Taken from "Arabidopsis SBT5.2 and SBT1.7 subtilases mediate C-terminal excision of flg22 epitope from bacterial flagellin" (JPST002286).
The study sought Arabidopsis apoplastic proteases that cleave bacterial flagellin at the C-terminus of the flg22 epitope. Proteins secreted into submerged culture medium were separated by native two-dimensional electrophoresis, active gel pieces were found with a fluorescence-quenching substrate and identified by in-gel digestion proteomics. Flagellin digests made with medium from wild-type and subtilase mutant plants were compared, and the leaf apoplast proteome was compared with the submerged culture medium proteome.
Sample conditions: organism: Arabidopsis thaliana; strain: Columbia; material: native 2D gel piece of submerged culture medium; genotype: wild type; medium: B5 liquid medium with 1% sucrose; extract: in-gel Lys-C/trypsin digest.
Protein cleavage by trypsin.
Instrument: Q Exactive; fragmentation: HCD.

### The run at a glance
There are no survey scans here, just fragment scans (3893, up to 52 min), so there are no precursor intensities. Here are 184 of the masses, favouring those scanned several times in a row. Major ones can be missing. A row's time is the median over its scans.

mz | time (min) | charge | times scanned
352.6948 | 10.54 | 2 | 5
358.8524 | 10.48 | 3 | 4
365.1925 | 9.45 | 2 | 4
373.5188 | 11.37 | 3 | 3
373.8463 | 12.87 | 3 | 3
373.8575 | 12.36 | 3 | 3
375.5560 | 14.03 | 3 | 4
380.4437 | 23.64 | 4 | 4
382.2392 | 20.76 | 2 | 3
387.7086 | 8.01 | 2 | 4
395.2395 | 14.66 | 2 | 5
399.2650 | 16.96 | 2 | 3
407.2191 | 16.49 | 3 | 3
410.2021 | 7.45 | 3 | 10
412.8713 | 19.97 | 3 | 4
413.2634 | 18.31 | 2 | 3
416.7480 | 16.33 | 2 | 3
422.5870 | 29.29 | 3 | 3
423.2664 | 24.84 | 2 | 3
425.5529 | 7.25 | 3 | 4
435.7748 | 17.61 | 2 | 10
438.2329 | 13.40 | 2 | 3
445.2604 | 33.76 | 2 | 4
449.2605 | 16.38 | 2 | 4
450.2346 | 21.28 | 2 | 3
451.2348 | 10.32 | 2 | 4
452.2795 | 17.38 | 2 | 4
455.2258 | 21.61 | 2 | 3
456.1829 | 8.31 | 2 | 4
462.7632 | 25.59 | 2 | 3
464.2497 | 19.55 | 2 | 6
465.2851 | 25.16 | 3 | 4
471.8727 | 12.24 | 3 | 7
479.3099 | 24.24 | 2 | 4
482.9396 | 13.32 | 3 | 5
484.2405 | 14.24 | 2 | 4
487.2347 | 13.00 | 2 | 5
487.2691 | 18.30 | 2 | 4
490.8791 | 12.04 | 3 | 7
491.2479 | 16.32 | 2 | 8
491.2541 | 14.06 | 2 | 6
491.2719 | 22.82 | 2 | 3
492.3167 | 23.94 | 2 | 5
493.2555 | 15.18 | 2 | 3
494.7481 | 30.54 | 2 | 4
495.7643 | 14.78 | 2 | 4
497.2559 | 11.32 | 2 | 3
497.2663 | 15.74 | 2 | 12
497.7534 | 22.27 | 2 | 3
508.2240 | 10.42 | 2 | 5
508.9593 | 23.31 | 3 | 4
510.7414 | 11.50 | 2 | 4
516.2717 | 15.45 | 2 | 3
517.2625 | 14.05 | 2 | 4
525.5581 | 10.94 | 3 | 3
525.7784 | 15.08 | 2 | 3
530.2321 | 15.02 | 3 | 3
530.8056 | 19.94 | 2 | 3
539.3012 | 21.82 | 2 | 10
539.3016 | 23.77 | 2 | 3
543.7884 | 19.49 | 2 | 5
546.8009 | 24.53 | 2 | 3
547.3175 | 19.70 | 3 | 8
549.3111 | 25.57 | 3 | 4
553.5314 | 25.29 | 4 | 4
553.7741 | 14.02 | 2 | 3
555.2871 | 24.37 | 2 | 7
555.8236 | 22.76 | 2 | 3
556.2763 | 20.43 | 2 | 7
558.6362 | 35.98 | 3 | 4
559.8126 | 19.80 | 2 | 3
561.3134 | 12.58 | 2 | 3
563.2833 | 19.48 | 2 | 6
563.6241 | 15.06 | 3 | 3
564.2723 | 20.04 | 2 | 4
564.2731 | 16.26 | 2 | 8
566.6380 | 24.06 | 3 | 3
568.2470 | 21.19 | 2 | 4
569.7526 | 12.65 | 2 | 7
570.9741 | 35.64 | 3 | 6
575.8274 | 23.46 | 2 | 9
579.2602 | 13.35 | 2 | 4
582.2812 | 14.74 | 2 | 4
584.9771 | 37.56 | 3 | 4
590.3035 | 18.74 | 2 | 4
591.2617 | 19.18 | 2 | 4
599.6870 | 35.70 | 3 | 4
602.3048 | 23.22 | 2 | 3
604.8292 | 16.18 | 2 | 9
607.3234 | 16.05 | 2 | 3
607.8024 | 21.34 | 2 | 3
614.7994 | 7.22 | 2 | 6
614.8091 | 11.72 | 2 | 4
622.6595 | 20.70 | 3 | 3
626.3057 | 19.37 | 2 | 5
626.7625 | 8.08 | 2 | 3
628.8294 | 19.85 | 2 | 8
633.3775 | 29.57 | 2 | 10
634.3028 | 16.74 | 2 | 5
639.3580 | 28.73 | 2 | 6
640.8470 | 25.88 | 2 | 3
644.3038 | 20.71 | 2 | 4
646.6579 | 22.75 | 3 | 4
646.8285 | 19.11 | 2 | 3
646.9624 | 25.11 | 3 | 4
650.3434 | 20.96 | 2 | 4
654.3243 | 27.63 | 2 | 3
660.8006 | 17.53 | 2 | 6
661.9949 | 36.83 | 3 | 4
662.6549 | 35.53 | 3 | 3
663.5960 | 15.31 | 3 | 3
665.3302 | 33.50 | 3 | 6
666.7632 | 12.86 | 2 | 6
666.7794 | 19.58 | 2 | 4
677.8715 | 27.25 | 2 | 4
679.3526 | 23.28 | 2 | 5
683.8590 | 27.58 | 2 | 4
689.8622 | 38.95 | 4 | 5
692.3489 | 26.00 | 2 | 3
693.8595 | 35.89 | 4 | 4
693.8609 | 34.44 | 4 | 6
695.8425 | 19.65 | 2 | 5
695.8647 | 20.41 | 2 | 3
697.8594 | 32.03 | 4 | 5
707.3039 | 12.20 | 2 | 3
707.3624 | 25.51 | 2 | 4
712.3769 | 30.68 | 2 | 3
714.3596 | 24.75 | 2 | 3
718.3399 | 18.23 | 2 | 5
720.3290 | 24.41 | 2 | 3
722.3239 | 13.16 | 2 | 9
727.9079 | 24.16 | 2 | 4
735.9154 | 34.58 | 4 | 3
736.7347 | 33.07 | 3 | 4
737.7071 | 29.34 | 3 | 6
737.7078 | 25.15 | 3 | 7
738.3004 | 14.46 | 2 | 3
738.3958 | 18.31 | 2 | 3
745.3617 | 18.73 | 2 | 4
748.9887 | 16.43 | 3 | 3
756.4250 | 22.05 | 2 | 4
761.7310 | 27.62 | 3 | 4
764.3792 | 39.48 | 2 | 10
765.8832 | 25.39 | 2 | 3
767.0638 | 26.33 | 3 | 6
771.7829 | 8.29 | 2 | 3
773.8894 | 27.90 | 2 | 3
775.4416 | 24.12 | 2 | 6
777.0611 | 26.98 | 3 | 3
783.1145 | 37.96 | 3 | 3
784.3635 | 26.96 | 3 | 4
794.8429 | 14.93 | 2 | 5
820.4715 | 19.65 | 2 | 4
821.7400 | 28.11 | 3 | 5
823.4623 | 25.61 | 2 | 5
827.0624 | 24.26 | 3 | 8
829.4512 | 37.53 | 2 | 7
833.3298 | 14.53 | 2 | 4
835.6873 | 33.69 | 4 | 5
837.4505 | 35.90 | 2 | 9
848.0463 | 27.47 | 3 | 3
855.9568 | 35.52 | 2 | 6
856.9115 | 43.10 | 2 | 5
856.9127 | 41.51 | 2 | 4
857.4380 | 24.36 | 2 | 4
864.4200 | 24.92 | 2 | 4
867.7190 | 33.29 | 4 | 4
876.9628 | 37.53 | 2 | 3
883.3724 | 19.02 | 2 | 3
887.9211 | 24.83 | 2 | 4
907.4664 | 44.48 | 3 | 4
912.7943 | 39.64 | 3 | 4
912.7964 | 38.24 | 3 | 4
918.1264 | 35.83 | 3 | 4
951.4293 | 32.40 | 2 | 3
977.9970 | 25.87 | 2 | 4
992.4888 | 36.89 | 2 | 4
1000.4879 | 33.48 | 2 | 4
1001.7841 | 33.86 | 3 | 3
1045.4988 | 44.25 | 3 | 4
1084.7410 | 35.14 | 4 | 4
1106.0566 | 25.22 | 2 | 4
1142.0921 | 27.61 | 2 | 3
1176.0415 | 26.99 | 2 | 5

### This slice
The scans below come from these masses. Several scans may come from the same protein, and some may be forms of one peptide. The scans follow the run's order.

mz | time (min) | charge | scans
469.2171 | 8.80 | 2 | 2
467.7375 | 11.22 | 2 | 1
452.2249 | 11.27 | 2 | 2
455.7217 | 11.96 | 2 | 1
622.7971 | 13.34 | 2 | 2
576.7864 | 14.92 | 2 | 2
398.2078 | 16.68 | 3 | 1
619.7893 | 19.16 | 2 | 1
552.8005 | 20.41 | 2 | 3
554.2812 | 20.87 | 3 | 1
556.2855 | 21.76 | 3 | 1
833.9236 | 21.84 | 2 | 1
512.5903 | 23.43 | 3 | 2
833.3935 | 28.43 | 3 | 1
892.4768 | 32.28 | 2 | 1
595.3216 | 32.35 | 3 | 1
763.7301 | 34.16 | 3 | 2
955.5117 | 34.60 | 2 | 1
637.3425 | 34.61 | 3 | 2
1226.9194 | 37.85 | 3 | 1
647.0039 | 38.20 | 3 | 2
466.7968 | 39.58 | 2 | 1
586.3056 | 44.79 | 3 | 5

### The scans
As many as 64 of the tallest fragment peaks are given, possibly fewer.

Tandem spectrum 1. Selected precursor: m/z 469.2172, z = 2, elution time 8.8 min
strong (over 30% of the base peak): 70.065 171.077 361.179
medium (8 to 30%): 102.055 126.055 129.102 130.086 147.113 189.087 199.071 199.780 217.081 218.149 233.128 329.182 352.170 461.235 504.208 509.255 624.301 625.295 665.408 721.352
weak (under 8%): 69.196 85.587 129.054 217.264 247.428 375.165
Annotated peaks: {"70.065": "Imm-P", "102.055": "a1+", "129.102": "y1-H2O+", "130.086": "y1-NH3+", "147.113": "y1+", "189.087": "a2+", "199.071": "b2-H2O+", "217.081": "b2+", "218.149": "y2+", "329.182": "y3-H2O+", "352.170": "y6-H2O++", "361.179": "y6++", "375.165": "int PYN", "461.235": "y4+", "504.208": "int PYNE", "624.301": "y5+", "721.352": "y6+"}
Best match: ESPYNEAK (0.99)

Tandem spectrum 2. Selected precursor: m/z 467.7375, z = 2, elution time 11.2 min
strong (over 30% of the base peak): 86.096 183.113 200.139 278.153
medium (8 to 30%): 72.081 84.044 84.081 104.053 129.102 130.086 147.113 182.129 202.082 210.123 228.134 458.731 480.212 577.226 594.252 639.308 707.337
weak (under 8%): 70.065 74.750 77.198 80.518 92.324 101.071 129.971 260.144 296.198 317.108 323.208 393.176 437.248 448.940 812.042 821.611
Annotated peaks: {"72.081": "Imm-V", "84.044": "Imm-Q-NH3", "84.081": "Imm-K-NH3", "86.096": "Imm-L/I", "101.071": "a1+", "104.053": "Imm-M", "129.102": "y1-H2O+", "130.086": "y1-NH3+", "147.113": "y1+", "200.139": "a2+", "202.082": "int NS", "210.123": "b2-H2O+", "228.134": "b2+", "260.144": "y2-H2O+", "278.153": "y2+", "317.108": "int NSD", "323.208": "b3-H2O+", "393.176": "y3+", "437.248": "b4-H2O+", "458.731": "parent-H2O++", "480.212": "y4+", "577.226": "y5-NH3+", "594.252": "y5+", "639.308": "b6-H2O+", "707.337": "y6+"}
Best match: QVINSDMK (0.99)

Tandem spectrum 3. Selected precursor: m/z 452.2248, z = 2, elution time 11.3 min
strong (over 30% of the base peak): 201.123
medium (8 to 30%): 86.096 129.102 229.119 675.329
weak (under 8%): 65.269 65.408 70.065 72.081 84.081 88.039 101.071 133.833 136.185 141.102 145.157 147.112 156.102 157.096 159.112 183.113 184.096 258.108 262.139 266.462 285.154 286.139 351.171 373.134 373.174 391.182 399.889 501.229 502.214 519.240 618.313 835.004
Annotated peaks: {"72.081": "Imm-V", "84.081": "Imm-K-NH3", "86.096": "Imm-L/I", "88.039": "a1+", "101.071": "Imm-Q", "129.102": "y1-H2O+", "147.112": "y1+", "157.096": "int GV", "201.123": "a2+", "229.119": "b2+", "258.108": "int QE", "262.139": "y2+", "285.154": "int GVQ", "286.139": "b3+", "373.134": "int QED", "373.174": "y3-H2O+", "391.182": "y3+", "501.229": "y4-H2O+", "502.214": "y4-NH3+", "519.240": "y4+", "618.313": "y5+", "675.329": "y6+"}
Best match: DLGVQEDK (0.99)

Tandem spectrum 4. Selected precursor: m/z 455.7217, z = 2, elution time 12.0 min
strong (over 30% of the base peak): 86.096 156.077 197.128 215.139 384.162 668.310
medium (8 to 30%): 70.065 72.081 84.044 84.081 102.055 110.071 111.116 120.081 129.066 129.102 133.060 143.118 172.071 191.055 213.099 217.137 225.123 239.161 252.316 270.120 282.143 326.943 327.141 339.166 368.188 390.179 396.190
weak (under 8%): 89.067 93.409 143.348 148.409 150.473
Annotated peaks: {"84.044": "Imm-E-H2O", "86.096": "Imm-L/I", "102.055": "a1+", "110.071": "Imm-H", "156.077": "y1+", "172.071": "int GGG", "213.099": "y2+", "215.139": "a2+", "225.123": "b2-H2O+", "270.120": "y3+", "282.143": "b3-H2O+", "327.141": "y4+", "339.166": "b4-H2O+", "384.162": "y5+", "396.190": "b5-H2O+", "668.310": "y9+"}
Best match: EIGGGIGGGGH (0.99)

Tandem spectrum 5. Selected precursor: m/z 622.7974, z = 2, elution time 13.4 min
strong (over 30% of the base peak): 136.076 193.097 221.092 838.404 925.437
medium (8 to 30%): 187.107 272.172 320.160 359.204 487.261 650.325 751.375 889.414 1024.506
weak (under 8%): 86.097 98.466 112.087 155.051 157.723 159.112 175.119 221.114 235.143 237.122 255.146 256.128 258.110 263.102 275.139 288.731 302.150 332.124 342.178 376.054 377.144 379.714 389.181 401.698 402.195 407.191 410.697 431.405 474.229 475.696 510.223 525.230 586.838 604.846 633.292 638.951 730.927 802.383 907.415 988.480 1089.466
Annotated peaks: {"112.087": "Imm-R-NH3", "136.076": "Imm-Y", "159.112": "int VS-CO", "175.119": "y1+", "187.107": "int VS", "193.097": "a2+", "221.092": "b2+", "255.146": "y2-NH3+", "272.172": "y2+", "302.150": "b3-H2O+", "320.160": "b3+", "342.178": "y3-NH3+", "359.204": "y3+", "389.181": "b4-H2O+", "407.191": "b4+", "410.697": "y7-H2O++", "487.261": "y4+", "650.325": "y5+", "751.375": "y6+", "838.404": "y7+", "925.437": "y8+", "1024.506": "y9+"}
Best match: GYVSSTYQSPR (0.99)

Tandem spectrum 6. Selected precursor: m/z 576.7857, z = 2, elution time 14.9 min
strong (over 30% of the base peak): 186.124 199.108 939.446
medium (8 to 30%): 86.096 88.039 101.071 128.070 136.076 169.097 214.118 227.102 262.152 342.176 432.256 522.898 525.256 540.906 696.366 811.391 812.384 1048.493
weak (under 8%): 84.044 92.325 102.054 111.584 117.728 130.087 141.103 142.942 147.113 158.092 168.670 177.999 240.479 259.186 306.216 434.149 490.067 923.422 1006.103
Annotated peaks: {"84.044": "Imm-Q-NH3", "86.096": "Imm-L/I", "88.039": "Imm-D", "101.071": "Imm-Q", "136.076": "Imm-Y", "158.092": "y1-NH3+", "186.124": "a2+", "214.118": "b2+", "262.152": "y2+", "342.176": "b3+", "432.256": "y4+", "696.366": "y6+", "811.391": "y7+", "939.446": "y8+"}
Best match: NVQDTYGISR (0.85); else NVQDTYGLSR (0.15)
The I/L forms fit the peaks equally well.

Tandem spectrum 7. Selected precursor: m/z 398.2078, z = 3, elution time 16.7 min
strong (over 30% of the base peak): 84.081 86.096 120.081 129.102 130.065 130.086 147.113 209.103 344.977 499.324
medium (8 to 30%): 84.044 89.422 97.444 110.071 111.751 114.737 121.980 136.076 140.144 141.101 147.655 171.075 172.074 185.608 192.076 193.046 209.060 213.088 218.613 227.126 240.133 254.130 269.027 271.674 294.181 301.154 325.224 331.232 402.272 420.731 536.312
Annotated peaks: {"84.081": "Imm-K-NH3", "86.096": "Imm-L/I", "110.071": "Imm-H", "129.102": "y1-H2O+", "130.086": "y1-NH3+", "147.113": "y1+", "209.103": "b2+", "240.133": "int PAA", "331.232": "y3+", "402.272": "y4+", "499.324": "y5+"}
Best match: AHPDWSPAAIK (0.99)

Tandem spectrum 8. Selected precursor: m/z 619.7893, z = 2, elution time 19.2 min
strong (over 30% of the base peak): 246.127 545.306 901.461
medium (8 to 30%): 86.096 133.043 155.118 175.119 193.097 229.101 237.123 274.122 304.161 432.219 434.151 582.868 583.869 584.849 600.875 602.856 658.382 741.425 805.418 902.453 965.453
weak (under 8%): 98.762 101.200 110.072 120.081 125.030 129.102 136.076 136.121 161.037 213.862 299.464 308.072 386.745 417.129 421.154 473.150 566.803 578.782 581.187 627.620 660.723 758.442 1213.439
Annotated peaks: {"86.096": "Imm-L/I", "133.043": "a1+", "175.119": "y1+", "246.127": "a2+", "274.122": "b2+", "304.161": "y2+", "308.072": "int C(cam)M(ox)", "421.154": "int LC(cam)M(ox)", "432.219": "y3+", "434.151": "b3+", "545.306": "y4+", "581.187": "b4+", "658.382": "y5+", "741.425": "y6-CH4SO+", "805.418": "y6+", "965.453": "y7+"}
Best match: C(cam)LC(cam)M(ox)IIQER (0.99)

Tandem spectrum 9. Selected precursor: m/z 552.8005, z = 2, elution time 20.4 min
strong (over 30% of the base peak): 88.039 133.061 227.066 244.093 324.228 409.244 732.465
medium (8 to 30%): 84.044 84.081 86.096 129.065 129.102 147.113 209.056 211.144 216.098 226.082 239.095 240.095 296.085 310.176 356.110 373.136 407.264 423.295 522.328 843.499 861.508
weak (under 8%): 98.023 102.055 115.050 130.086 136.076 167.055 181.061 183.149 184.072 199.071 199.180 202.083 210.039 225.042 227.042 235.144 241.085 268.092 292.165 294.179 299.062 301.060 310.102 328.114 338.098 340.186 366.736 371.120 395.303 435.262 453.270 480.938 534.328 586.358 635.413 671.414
Annotated peaks: {"84.044": "Imm-E-H2O", "84.081": "Imm-K-NH3", "86.096": "Imm-L/I", "88.039": "a1+", "102.055": "Imm-E", "129.102": "y1-H2O+", "130.086": "y1-NH3+", "136.076": "Imm-Y", "147.113": "y1+", "183.149": "int PL-CO", "211.144": "int PL", "216.098": "a2+", "226.082": "b2-H2O+", "227.066": "b2-NH3+", "244.093": "b2+", "292.165": "y2-H2O+", "310.176": "y2+", "324.228": "int PLI", "340.186": "int EPL", "356.110": "b3-NH3+", "366.736": "y6++", "373.136": "b3+", "409.244": "y3+", "423.295": "int PLIV", "453.270": "int EPLI", "522.328": "y4+", "586.358": "int PLIVY", "635.413": "y5+", "732.465": "y6+", "843.499": "y7-H2O+", "861.508": "y7+"}
Best match: DQEPLIVYK (0.99)

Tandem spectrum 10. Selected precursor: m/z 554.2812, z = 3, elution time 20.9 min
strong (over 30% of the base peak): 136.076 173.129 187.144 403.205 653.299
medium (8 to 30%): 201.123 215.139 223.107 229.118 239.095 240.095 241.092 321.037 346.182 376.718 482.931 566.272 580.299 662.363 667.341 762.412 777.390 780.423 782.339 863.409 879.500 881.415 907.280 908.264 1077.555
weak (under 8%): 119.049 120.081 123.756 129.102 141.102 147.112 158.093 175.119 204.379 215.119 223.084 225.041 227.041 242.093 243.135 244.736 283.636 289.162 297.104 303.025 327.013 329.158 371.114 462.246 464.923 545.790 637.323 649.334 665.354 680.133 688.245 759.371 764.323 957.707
Annotated peaks: {"136.076": "Imm-Y", "158.093": "y1-NH3+", "173.129": "int SI-CO", "175.119": "y1+", "187.144": "a2+", "201.123": "int SI", "215.139": "b2+", "229.118": "int ID", "283.636": "y6++", "289.162": "y3+", "329.158": "y4-NH3+", "346.182": "y4+", "403.205": "y5+", "566.272": "y6+", "649.334": "b6-H2O+", "653.299": "y7+", "667.341": "b6+", "762.412": "b7-H2O+", "764.323": "y8-H2O+", "780.423": "b7+", "782.339": "y8+", "863.409": "y9-H2O+", "879.500": "b8+", "881.415": "y9+", "1077.555": "b10-H2O+"}
Best match: TLIDHSIVESYGGGGR (0.99)

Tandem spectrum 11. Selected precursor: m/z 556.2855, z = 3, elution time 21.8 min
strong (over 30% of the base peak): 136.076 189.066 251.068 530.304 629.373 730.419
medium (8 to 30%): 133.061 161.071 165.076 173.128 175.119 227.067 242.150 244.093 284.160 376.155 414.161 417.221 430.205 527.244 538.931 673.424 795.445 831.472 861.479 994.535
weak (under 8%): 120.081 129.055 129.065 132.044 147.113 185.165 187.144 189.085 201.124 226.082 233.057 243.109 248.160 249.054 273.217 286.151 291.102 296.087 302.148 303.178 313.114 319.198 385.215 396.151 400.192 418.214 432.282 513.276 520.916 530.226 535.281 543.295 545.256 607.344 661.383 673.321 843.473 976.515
Annotated peaks: {"136.076": "Imm-Y", "173.128": "int TV-CO", "175.119": "y1+", "201.124": "int TV", "226.082": "b2-H2O+", "227.067": "b2-NH3+", "242.150": "int LQ", "243.109": "int NQ", "244.093": "b2+", "286.151": "y2-NH3+", "303.178": "y2+", "313.114": "b3-H2O+", "400.192": "y3-NH3+", "414.161": "b4-H2O+", "417.221": "y3+", "513.276": "y4-NH3+", "527.244": "b5-H2O+", "530.304": "y4+", "545.256": "b5+", "629.373": "y5+", "673.321": "b6+", "730.419": "y6+", "831.472": "y7+", "976.515": "y8-H2O+", "994.535": "y8+"}
Best match: DQSTLQYTTVINQR (0.99)

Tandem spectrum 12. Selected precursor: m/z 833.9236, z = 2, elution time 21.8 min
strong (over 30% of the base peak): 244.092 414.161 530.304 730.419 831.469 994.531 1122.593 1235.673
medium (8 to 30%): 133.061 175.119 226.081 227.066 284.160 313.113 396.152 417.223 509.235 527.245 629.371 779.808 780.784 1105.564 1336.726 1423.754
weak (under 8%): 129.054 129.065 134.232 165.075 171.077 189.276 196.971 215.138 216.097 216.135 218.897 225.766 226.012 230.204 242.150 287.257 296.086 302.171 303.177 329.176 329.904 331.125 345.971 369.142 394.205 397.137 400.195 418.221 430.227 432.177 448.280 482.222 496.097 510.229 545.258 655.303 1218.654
Same neutral mass as scan 11, at another charge and at about the same time. The peaks in common include scan 11's y1+, y2+, y3+, y4+, y5+, y6+, y7+ and y8+.
Annotated peaks: {"175.119": "y1+", "215.138": "int TL", "216.097": "a2+", "226.081": "b2-H2O+", "227.066": "b2-NH3+", "242.150": "int LQ", "244.092": "b2+", "284.160": "int STL-H2O", "302.171": "int STL", "303.177": "y2+", "313.113": "b3-H2O+", "331.125": "b3+", "400.195": "y3-NH3+", "414.161": "b4-H2O+", "417.223": "y3+", "430.227": "int QSTL", "432.177": "b4+", "527.245": "b5-H2O+", "530.304": "y4+", "545.258": "b5+", "629.371": "y5+", "655.303": "b6-H2O+", "730.419": "y6+", "831.469": "y7+", "994.531": "y8+", "1105.564": "y9-NH3+", "1122.593": "y9+", "1218.654": "y10-NH3+", "1235.673": "y10+", "1336.726": "y11+", "1423.754": "y12+"}
Best match: DQSTLQYTTVINQR (0.99)

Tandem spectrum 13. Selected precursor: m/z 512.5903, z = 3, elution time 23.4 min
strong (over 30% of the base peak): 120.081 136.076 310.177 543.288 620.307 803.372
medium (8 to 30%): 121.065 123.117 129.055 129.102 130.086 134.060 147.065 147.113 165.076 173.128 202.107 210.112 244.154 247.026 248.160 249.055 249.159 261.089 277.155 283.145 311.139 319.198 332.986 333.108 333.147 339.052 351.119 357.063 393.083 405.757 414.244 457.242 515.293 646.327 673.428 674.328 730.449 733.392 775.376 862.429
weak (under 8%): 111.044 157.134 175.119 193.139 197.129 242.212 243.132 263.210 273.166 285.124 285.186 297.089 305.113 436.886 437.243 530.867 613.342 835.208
Annotated peaks: {"120.081": "Imm-F", "129.102": "y1-H2O+", "130.086": "y1-NH3+", "136.076": "Imm-Y", "147.113": "y1+", "243.132": "int EI", "249.159": "int IY-CO", "261.089": "int EM", "277.155": "int IY", "283.145": "int YF-CO", "310.177": "y2+", "311.139": "int YF", "414.244": "b4+", "457.242": "y3+", "515.293": "a5+", "543.288": "b5+", "620.307": "y4+", "674.328": "b6+", "733.392": "y5+", "775.376": "a7+", "803.372": "b7+", "862.429": "y6+"}
Best match: RLSGEMEIYFYK (0.99)

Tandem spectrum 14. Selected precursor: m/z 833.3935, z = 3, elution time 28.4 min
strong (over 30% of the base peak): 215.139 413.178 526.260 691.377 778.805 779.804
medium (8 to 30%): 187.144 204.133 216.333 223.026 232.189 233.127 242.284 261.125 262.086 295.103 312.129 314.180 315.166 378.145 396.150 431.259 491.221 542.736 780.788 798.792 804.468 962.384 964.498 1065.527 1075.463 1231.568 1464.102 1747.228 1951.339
Annotated peaks: {"204.133": "y2+", "314.180": "y3-H2O+", "315.166": "y3-NH3+", "431.259": "y4+", "691.377": "y6+", "804.468": "y7+", "962.384": "b8+", "964.498": "y8+", "1065.527": "y9+", "1075.463": "b9+", "1231.568": "b11+"}
Best match: DKEEC(cam)TAQLVGMATC(cam)LPYVQGK (0.90)

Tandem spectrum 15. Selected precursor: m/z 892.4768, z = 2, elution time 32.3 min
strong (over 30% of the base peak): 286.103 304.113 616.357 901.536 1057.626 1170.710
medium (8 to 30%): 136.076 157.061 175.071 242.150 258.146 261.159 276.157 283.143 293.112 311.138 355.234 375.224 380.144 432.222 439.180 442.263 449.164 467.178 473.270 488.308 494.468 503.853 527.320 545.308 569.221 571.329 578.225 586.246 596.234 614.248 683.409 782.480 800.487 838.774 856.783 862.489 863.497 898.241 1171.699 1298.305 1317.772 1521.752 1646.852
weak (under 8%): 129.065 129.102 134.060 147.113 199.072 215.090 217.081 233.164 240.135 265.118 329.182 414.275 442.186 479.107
Annotated peaks: {"129.102": "y1-H2O+", "136.076": "Imm-Y", "147.113": "y1+", "157.061": "b2-H2O+", "175.071": "b2+", "199.072": "int SE-H2O", "217.081": "int SE", "233.164": "int FI-CO", "242.150": "int IQ", "258.146": "y2-H2O+", "261.159": "int FI", "265.118": "int EY-CO", "276.157": "y2+", "283.143": "int YF-CO", "286.103": "b3-H2O+", "293.112": "int EY", "304.113": "b3+", "311.138": "int YF", "329.182": "int GVTA", "355.234": "int IQI", "375.224": "y3+", "380.144": "int SEY", "439.180": "a4+", "442.263": "y8-H2O++", "449.164": "b4-H2O+", "467.178": "b4+", "488.308": "y4+", "586.246": "a5+", "596.234": "b5-H2O+", "614.248": "b5+", "782.480": "y7-H2O+", "800.487": "y7+", "901.536": "y8+", "1057.626": "y10+", "1170.710": "y11+", "1317.772": "y12+"}
Best match: SSEYFIGVTAIQIVEK (0.99)

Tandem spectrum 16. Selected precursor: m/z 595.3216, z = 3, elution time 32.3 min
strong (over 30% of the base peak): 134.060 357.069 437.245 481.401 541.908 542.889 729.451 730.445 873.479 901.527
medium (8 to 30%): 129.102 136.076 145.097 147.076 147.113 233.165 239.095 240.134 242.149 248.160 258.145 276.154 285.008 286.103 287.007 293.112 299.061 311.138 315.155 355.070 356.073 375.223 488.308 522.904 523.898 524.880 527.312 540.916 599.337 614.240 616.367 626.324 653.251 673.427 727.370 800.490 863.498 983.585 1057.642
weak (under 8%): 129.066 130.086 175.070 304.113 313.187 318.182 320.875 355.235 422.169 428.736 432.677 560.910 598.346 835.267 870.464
The same neutral mass as scan 15, in a different charge state and at about the same time. Shared peaks include that scan's b5+, y1+, y2+, y3+, y4+, y7+, y8+ and y10+.
Annotated peaks: {"129.102": "y1-H2O+", "130.086": "y1-NH3+", "136.076": "Imm-Y", "147.076": "a2+", "147.113": "y1+", "175.070": "b2+", "258.145": "y2-H2O+", "276.154": "y2+", "286.103": "b3-H2O+", "304.113": "b3+", "313.187": "int AIQ", "318.182": "int FIG", "355.235": "int IQI", "375.223": "y3+", "488.308": "y4+", "598.346": "y5-H2O+", "599.337": "y5-NH3+", "614.240": "b5+", "616.367": "y5+", "729.451": "y6+", "800.490": "y7+", "901.527": "y8+", "983.585": "y9-NH3+", "1057.642": "y10+"}
Best match: SSEYFIGVTAIQIVEK (0.99)

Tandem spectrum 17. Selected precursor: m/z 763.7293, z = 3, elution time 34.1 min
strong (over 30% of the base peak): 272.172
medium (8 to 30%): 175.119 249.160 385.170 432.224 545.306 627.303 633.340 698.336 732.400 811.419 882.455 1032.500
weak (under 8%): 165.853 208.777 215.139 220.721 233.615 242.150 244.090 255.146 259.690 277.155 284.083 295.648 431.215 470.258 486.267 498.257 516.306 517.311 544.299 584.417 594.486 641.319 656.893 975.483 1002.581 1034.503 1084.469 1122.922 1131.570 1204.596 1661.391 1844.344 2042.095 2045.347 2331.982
Annotated peaks: {"175.119": "y1+", "244.090": "int NE", "249.160": "a2+", "255.146": "y2-NH3+", "272.172": "y2+", "277.155": "b2+", "385.170": "int PATD", "486.267": "y4+", "498.257": "int PATDI", "633.340": "y5+", "732.400": "y6+", "975.483": "y8+", "1032.500": "y9+", "1131.570": "y10+"}
Best match: YIPATDIEAIAVGNEVFVDPR (0.90)

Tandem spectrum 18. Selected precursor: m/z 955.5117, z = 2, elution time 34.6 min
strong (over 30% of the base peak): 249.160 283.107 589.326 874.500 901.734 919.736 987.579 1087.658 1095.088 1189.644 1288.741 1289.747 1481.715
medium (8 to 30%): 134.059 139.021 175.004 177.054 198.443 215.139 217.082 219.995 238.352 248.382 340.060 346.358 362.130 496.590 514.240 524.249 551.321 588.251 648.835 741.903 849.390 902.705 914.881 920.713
Annotated peaks: {"249.160": "a2+", "589.326": "y6+", "874.500": "y9+", "987.579": "y10+", "1288.741": "y13+", "1289.747": "y13+ isotope"}
Best match: LYDTETTVLTALANSGIK (0.60)

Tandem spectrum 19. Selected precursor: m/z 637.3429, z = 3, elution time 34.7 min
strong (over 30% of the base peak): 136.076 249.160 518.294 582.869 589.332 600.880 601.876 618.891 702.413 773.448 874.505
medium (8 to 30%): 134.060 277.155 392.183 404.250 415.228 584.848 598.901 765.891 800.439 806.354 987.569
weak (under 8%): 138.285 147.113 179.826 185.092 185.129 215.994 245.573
Annotated peaks: {"136.076": "Imm-Y", "147.113": "y1+", "185.129": "int AL", "249.160": "a2+", "277.155": "b2+", "392.183": "b3+", "404.250": "y4+", "518.294": "y5+", "589.332": "y6+", "702.413": "y7+", "773.448": "y8+", "806.354": "b7-H2O+", "874.505": "y9+"}
Best match: LYDTETTVLTALANSGIK (0.99)

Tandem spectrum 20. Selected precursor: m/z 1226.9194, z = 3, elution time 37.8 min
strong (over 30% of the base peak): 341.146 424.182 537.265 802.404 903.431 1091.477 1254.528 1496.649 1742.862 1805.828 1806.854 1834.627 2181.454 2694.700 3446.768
Annotated peaks: {"341.146": "int PGAD", "802.404": "y6+", "903.431": "y15++", "1091.477": "y9+", "1254.528": "y10+", "1496.649": "y12+", "1805.828": "y15+"}
Best match: GLIQSDQELFSTPGADTIPLVNQYSSDM(ox)SVFFR (0.60)

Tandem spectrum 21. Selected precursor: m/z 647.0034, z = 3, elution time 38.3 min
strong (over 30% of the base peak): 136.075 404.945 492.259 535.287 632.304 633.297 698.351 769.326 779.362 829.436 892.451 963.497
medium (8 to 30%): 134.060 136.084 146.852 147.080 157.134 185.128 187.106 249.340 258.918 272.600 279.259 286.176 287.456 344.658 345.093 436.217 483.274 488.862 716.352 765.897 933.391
Annotated peaks: {"136.075": "Imm-Y", "157.134": "int AL-CO", "185.128": "int AL", "436.217": "b4-H2O+", "535.287": "b5-H2O+", "632.304": "y5+", "698.351": "b6-H2O+", "716.352": "b6+", "779.362": "y6+", "829.436": "b7+", "892.451": "y7+", "963.497": "y8+"}
Best match: EPLNVYLFALFNENQK (0.90)

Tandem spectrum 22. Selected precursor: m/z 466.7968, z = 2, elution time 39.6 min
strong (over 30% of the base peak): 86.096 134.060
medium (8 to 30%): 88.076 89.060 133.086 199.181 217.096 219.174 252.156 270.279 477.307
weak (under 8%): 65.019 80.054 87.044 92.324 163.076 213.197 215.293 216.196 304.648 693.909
Annotated peaks: {"86.096": "Imm-L/I", "477.307": "y4+"}
Best match: LQLTTTKK (0.60)

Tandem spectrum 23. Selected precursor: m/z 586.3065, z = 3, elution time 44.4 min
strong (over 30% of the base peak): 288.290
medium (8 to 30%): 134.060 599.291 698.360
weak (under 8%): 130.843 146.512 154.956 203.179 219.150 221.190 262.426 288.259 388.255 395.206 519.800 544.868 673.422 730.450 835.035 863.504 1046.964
Annotated peaks: no ion series assigned
Best match: no reliable match

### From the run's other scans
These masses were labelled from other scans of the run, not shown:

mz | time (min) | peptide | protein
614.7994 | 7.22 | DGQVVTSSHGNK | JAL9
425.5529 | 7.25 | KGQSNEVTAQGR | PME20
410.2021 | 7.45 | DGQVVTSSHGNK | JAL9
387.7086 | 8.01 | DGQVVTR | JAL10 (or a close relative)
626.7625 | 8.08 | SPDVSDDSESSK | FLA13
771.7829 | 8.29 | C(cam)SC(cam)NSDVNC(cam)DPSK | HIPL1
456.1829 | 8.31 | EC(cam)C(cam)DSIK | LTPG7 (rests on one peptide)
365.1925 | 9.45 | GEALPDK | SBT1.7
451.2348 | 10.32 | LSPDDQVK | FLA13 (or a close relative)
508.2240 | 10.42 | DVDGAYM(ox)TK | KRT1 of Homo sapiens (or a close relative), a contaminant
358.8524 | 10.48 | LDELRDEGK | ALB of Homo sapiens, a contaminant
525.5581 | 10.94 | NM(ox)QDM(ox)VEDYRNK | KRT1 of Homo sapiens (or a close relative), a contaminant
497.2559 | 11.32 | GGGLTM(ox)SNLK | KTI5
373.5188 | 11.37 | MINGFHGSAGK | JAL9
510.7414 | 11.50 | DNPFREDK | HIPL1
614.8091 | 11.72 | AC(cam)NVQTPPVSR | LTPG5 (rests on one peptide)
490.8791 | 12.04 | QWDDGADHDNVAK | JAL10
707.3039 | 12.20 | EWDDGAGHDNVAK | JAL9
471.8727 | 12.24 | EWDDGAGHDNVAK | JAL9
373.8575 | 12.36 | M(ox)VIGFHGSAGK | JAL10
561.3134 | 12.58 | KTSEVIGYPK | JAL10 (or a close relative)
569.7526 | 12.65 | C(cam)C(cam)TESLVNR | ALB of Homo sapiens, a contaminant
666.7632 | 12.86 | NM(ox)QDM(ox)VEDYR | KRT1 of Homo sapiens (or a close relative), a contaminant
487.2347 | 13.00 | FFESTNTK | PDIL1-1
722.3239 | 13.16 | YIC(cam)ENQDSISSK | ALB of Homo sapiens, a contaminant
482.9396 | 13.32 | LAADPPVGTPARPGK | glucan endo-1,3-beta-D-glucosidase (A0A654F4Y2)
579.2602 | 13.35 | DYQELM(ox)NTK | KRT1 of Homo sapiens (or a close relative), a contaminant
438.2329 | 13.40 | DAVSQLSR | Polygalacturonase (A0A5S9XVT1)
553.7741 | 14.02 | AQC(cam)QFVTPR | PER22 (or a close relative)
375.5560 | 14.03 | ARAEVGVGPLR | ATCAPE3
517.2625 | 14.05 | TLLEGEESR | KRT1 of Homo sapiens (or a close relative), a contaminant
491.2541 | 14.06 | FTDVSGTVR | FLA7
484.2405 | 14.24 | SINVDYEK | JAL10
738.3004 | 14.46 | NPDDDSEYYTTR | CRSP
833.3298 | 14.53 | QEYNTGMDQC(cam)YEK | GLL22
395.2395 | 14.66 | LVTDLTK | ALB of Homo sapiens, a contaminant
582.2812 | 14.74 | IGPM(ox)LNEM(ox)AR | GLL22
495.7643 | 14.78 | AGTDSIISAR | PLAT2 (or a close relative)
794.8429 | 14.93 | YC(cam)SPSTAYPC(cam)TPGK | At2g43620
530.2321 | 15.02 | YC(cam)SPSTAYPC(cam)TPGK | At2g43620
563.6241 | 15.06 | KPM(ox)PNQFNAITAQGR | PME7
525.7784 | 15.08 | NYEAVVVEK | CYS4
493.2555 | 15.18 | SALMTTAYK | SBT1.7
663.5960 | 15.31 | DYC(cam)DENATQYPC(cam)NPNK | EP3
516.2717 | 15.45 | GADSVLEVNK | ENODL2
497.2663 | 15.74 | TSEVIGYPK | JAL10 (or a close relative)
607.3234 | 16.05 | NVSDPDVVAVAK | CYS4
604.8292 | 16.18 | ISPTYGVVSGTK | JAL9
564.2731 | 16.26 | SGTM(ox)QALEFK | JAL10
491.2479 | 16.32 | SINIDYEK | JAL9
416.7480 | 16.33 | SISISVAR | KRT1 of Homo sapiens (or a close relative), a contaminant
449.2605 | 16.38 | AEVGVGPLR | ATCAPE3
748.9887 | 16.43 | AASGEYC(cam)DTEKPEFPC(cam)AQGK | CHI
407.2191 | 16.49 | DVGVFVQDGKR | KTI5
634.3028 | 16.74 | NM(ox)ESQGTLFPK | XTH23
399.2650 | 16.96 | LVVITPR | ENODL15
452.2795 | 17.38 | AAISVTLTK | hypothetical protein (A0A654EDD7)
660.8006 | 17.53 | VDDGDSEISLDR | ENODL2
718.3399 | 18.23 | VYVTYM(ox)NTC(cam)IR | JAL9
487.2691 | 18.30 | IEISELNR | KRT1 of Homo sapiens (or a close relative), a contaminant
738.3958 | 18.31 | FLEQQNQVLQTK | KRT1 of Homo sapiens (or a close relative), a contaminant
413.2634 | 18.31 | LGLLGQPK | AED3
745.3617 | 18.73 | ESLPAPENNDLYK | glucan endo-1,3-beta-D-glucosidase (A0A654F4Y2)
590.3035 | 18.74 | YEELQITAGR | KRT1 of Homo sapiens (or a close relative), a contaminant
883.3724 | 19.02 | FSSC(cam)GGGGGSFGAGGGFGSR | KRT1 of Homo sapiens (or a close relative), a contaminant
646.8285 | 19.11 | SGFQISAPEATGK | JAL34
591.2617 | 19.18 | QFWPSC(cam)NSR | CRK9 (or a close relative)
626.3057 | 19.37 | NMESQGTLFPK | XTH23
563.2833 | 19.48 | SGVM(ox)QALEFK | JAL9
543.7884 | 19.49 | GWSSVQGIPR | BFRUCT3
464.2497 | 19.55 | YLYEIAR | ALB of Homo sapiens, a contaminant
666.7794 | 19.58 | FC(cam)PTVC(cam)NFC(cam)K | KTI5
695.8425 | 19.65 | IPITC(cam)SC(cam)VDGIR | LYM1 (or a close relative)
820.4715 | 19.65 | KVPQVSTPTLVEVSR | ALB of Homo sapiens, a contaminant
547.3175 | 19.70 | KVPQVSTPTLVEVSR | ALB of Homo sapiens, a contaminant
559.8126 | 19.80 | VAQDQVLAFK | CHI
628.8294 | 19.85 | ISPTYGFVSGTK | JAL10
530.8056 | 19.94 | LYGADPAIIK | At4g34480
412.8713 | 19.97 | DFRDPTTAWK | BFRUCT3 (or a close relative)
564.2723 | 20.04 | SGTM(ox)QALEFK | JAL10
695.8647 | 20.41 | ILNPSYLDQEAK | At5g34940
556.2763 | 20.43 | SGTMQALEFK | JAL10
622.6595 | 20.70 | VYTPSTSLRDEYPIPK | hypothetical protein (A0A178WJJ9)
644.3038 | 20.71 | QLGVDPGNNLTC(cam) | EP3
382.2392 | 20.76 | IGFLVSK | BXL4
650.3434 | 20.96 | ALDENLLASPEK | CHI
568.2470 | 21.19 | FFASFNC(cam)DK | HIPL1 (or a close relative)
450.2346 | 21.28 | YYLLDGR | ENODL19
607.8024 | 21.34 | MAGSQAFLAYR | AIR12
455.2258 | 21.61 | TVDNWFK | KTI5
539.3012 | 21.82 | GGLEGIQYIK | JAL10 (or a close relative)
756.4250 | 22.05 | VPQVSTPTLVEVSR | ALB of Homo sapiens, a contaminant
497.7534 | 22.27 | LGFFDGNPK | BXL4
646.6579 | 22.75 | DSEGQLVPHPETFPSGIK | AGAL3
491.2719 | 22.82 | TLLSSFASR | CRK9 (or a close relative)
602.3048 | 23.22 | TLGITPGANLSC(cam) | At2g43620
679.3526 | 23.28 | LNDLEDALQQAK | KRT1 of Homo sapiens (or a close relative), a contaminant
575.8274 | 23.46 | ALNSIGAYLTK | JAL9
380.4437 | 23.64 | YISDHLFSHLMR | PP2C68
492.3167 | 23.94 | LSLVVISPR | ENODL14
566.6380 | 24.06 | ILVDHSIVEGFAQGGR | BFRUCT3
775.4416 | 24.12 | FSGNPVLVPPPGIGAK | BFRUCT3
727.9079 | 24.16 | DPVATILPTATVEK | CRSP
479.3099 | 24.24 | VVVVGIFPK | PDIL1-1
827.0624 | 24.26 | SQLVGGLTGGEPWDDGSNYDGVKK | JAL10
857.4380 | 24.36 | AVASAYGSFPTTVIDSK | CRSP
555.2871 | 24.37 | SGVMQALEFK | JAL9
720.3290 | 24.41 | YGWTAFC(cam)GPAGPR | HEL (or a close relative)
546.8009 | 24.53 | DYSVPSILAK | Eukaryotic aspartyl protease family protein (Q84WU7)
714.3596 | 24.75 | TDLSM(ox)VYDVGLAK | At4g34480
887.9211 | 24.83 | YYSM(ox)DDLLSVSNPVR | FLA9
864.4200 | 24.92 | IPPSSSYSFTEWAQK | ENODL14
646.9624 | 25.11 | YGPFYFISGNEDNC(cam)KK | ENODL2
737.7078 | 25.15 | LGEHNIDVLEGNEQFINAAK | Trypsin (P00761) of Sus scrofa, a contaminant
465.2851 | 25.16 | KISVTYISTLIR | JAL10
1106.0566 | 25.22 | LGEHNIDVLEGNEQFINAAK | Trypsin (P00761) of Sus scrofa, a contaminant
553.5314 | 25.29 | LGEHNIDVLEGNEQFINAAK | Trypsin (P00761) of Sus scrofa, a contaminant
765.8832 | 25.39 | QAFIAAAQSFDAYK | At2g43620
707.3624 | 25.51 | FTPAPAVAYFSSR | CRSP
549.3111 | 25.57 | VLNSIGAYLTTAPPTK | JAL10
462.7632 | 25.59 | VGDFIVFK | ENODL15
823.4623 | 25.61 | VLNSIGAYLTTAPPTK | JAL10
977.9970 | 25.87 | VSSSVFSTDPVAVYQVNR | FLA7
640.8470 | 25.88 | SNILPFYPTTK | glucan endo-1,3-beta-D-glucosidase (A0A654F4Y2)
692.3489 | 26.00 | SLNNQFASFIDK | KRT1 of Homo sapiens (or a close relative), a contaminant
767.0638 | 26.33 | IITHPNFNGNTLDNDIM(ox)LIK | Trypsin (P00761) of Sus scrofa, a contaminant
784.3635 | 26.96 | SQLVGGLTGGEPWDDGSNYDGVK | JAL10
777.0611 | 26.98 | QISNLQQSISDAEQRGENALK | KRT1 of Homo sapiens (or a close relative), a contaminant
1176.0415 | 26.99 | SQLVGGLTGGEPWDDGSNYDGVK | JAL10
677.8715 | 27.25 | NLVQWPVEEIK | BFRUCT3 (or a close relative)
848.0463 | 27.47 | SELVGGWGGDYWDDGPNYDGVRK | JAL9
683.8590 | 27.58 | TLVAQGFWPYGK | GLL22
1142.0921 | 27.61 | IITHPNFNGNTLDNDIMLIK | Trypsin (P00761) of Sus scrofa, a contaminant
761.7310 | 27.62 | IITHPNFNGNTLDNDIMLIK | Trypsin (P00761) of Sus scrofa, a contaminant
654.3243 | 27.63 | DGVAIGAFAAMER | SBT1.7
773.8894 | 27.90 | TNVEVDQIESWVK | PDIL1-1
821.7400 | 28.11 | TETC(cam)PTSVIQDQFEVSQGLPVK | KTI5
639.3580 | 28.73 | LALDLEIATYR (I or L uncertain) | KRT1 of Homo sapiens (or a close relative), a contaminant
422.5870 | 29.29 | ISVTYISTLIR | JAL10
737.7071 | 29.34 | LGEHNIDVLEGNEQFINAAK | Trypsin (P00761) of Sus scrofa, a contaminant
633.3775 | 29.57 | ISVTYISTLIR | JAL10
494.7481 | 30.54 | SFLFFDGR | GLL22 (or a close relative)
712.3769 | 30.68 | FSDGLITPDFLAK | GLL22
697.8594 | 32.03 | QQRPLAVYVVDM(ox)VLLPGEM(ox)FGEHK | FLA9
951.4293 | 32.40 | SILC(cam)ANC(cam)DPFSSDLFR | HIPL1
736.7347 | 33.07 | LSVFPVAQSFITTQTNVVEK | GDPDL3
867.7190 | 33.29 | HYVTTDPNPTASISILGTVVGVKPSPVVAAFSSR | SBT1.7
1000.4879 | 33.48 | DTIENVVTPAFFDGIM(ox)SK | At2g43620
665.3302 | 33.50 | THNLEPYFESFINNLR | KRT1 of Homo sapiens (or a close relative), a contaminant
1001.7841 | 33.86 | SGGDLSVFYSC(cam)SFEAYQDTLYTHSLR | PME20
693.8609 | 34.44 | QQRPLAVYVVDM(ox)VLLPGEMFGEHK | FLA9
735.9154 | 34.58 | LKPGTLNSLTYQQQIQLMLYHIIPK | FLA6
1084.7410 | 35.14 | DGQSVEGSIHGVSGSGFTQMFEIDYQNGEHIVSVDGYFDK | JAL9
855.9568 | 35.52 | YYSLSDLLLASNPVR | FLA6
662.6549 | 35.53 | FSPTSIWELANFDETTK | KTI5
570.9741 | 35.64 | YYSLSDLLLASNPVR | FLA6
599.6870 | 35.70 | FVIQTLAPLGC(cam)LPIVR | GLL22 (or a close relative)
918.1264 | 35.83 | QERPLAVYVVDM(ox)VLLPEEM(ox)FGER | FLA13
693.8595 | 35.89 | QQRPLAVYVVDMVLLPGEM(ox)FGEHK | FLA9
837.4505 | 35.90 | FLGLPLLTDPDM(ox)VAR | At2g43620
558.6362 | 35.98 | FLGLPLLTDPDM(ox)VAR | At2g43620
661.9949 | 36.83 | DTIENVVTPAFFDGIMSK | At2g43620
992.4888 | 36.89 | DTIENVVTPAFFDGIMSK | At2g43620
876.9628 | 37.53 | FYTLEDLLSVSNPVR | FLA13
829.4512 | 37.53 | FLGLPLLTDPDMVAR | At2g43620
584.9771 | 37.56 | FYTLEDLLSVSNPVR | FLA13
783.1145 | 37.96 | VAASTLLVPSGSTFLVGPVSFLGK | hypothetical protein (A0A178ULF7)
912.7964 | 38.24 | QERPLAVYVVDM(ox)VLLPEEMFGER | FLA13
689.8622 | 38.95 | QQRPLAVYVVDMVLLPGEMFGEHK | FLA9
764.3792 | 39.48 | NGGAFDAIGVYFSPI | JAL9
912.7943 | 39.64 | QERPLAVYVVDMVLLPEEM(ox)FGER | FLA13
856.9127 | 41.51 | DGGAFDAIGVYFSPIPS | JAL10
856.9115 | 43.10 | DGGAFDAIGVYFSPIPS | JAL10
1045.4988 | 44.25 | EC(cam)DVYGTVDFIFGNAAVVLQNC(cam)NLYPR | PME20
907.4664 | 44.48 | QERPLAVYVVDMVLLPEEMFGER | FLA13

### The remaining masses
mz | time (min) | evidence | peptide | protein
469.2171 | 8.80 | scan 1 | ESPYNEAK | SIF2
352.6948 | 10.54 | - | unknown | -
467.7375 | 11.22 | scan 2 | QVINSDMK | LTPG13
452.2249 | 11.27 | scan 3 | DLGVQEDK | LTPG1
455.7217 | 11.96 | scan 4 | EIGGGIGGGGH | Uncharacterized protein At3g63180 (Q0WND7)
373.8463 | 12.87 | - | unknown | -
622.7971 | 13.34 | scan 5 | GYVSSTYQSPR | hypothetical protein (A0A7G2DS41)
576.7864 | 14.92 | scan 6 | NVQDTYGISR | SIF2
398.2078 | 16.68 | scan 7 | AHPDWSPAAIK | SBT1.4
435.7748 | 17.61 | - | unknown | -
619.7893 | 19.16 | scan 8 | C(cam)LC(cam)M(ox)IIQER | LTPG13
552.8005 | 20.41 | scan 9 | DQEPLIVYK | FLA2
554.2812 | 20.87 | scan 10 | TLIDHSIVESYGGGGR | CWINV3
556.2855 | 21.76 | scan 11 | DQSTLQYTTVINQR | hypothetical protein (A0A7G2DS41)
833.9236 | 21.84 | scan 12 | DQSTLQYTTVINQR | hypothetical protein (A0A7G2DS41)
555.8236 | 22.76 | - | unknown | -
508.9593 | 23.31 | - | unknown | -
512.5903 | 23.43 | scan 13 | RLSGEMEIYFYK | KTI6
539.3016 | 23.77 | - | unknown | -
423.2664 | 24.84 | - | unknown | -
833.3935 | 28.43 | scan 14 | DKEEC(cam)TAQLVGMATC(cam)LPYVQGK | LTPG13
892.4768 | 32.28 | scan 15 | SSEYFIGVTAIQIVEK | hypothetical protein (A0A7G2DS41)
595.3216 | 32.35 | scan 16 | SSEYFIGVTAIQIVEK | hypothetical protein (A0A7G2DS41)
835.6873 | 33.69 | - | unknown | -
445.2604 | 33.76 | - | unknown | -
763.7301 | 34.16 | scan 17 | YIPATDIEAIAVGNEVFVDPR | glucan endo-1,3-beta-D-glucosidase (A0A7G2FMP1)
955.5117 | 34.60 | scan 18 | LYDTETTVLTALANSGIK (uncertain) | glucan endo-1,3-beta-D-glucosidase (A0A7G2FMP1), if the peptide is right
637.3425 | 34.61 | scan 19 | LYDTETTVLTALANSGIK | glucan endo-1,3-beta-D-glucosidase (A0A7G2FMP1)
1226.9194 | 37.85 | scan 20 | GLIQSDQELFSTPGADTIPLVNQYSSDM(ox)SVFFR (uncertain) | PER22, if the peptide is right
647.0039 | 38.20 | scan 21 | EPLNVYLFALFNENQK | glucan endo-1,3-beta-D-glucosidase (A0A7G2FMP1)
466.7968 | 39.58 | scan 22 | LQLTTTKK (uncertain) | ASD1, if the peptide is right
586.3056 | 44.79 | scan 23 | unknown | -

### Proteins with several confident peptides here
- Scans 1 and 6: 2 peptides of non-specific serine/threonine protein kinase (SIF2, A0A1P8AVQ6, Arabidopsis thaliana). These scans cover residues 37-44 and 364-373 of its 885 residues.
- Scans 2, 8 and 14: 3 peptides of Non-specific lipid transfer protein GPI-anchored 13 (LTPG13, O64864, Arabidopsis thaliana). These scans cover residues 32-53 and 67-83 of its 205 residues.
- Scans 5, 11, 12, 15 and 16: 3 peptides of hypothetical protein (AT9943_LOCUS200, A0A7G2DS41, Arabidopsis thaliana). These scans cover residues 38-51, 75-85 and 251-266 of its 433 residues.
- Scans 17, 19 and 21: 3 peptides of glucan endo-1,3-beta-D-glucosidase (At5g55180, A0A7G2FMP1, Arabidopsis thaliana). These scans cover residues 58-75, 106-126 and 307-322 of its 460 residues. Scan 18 may belong here too.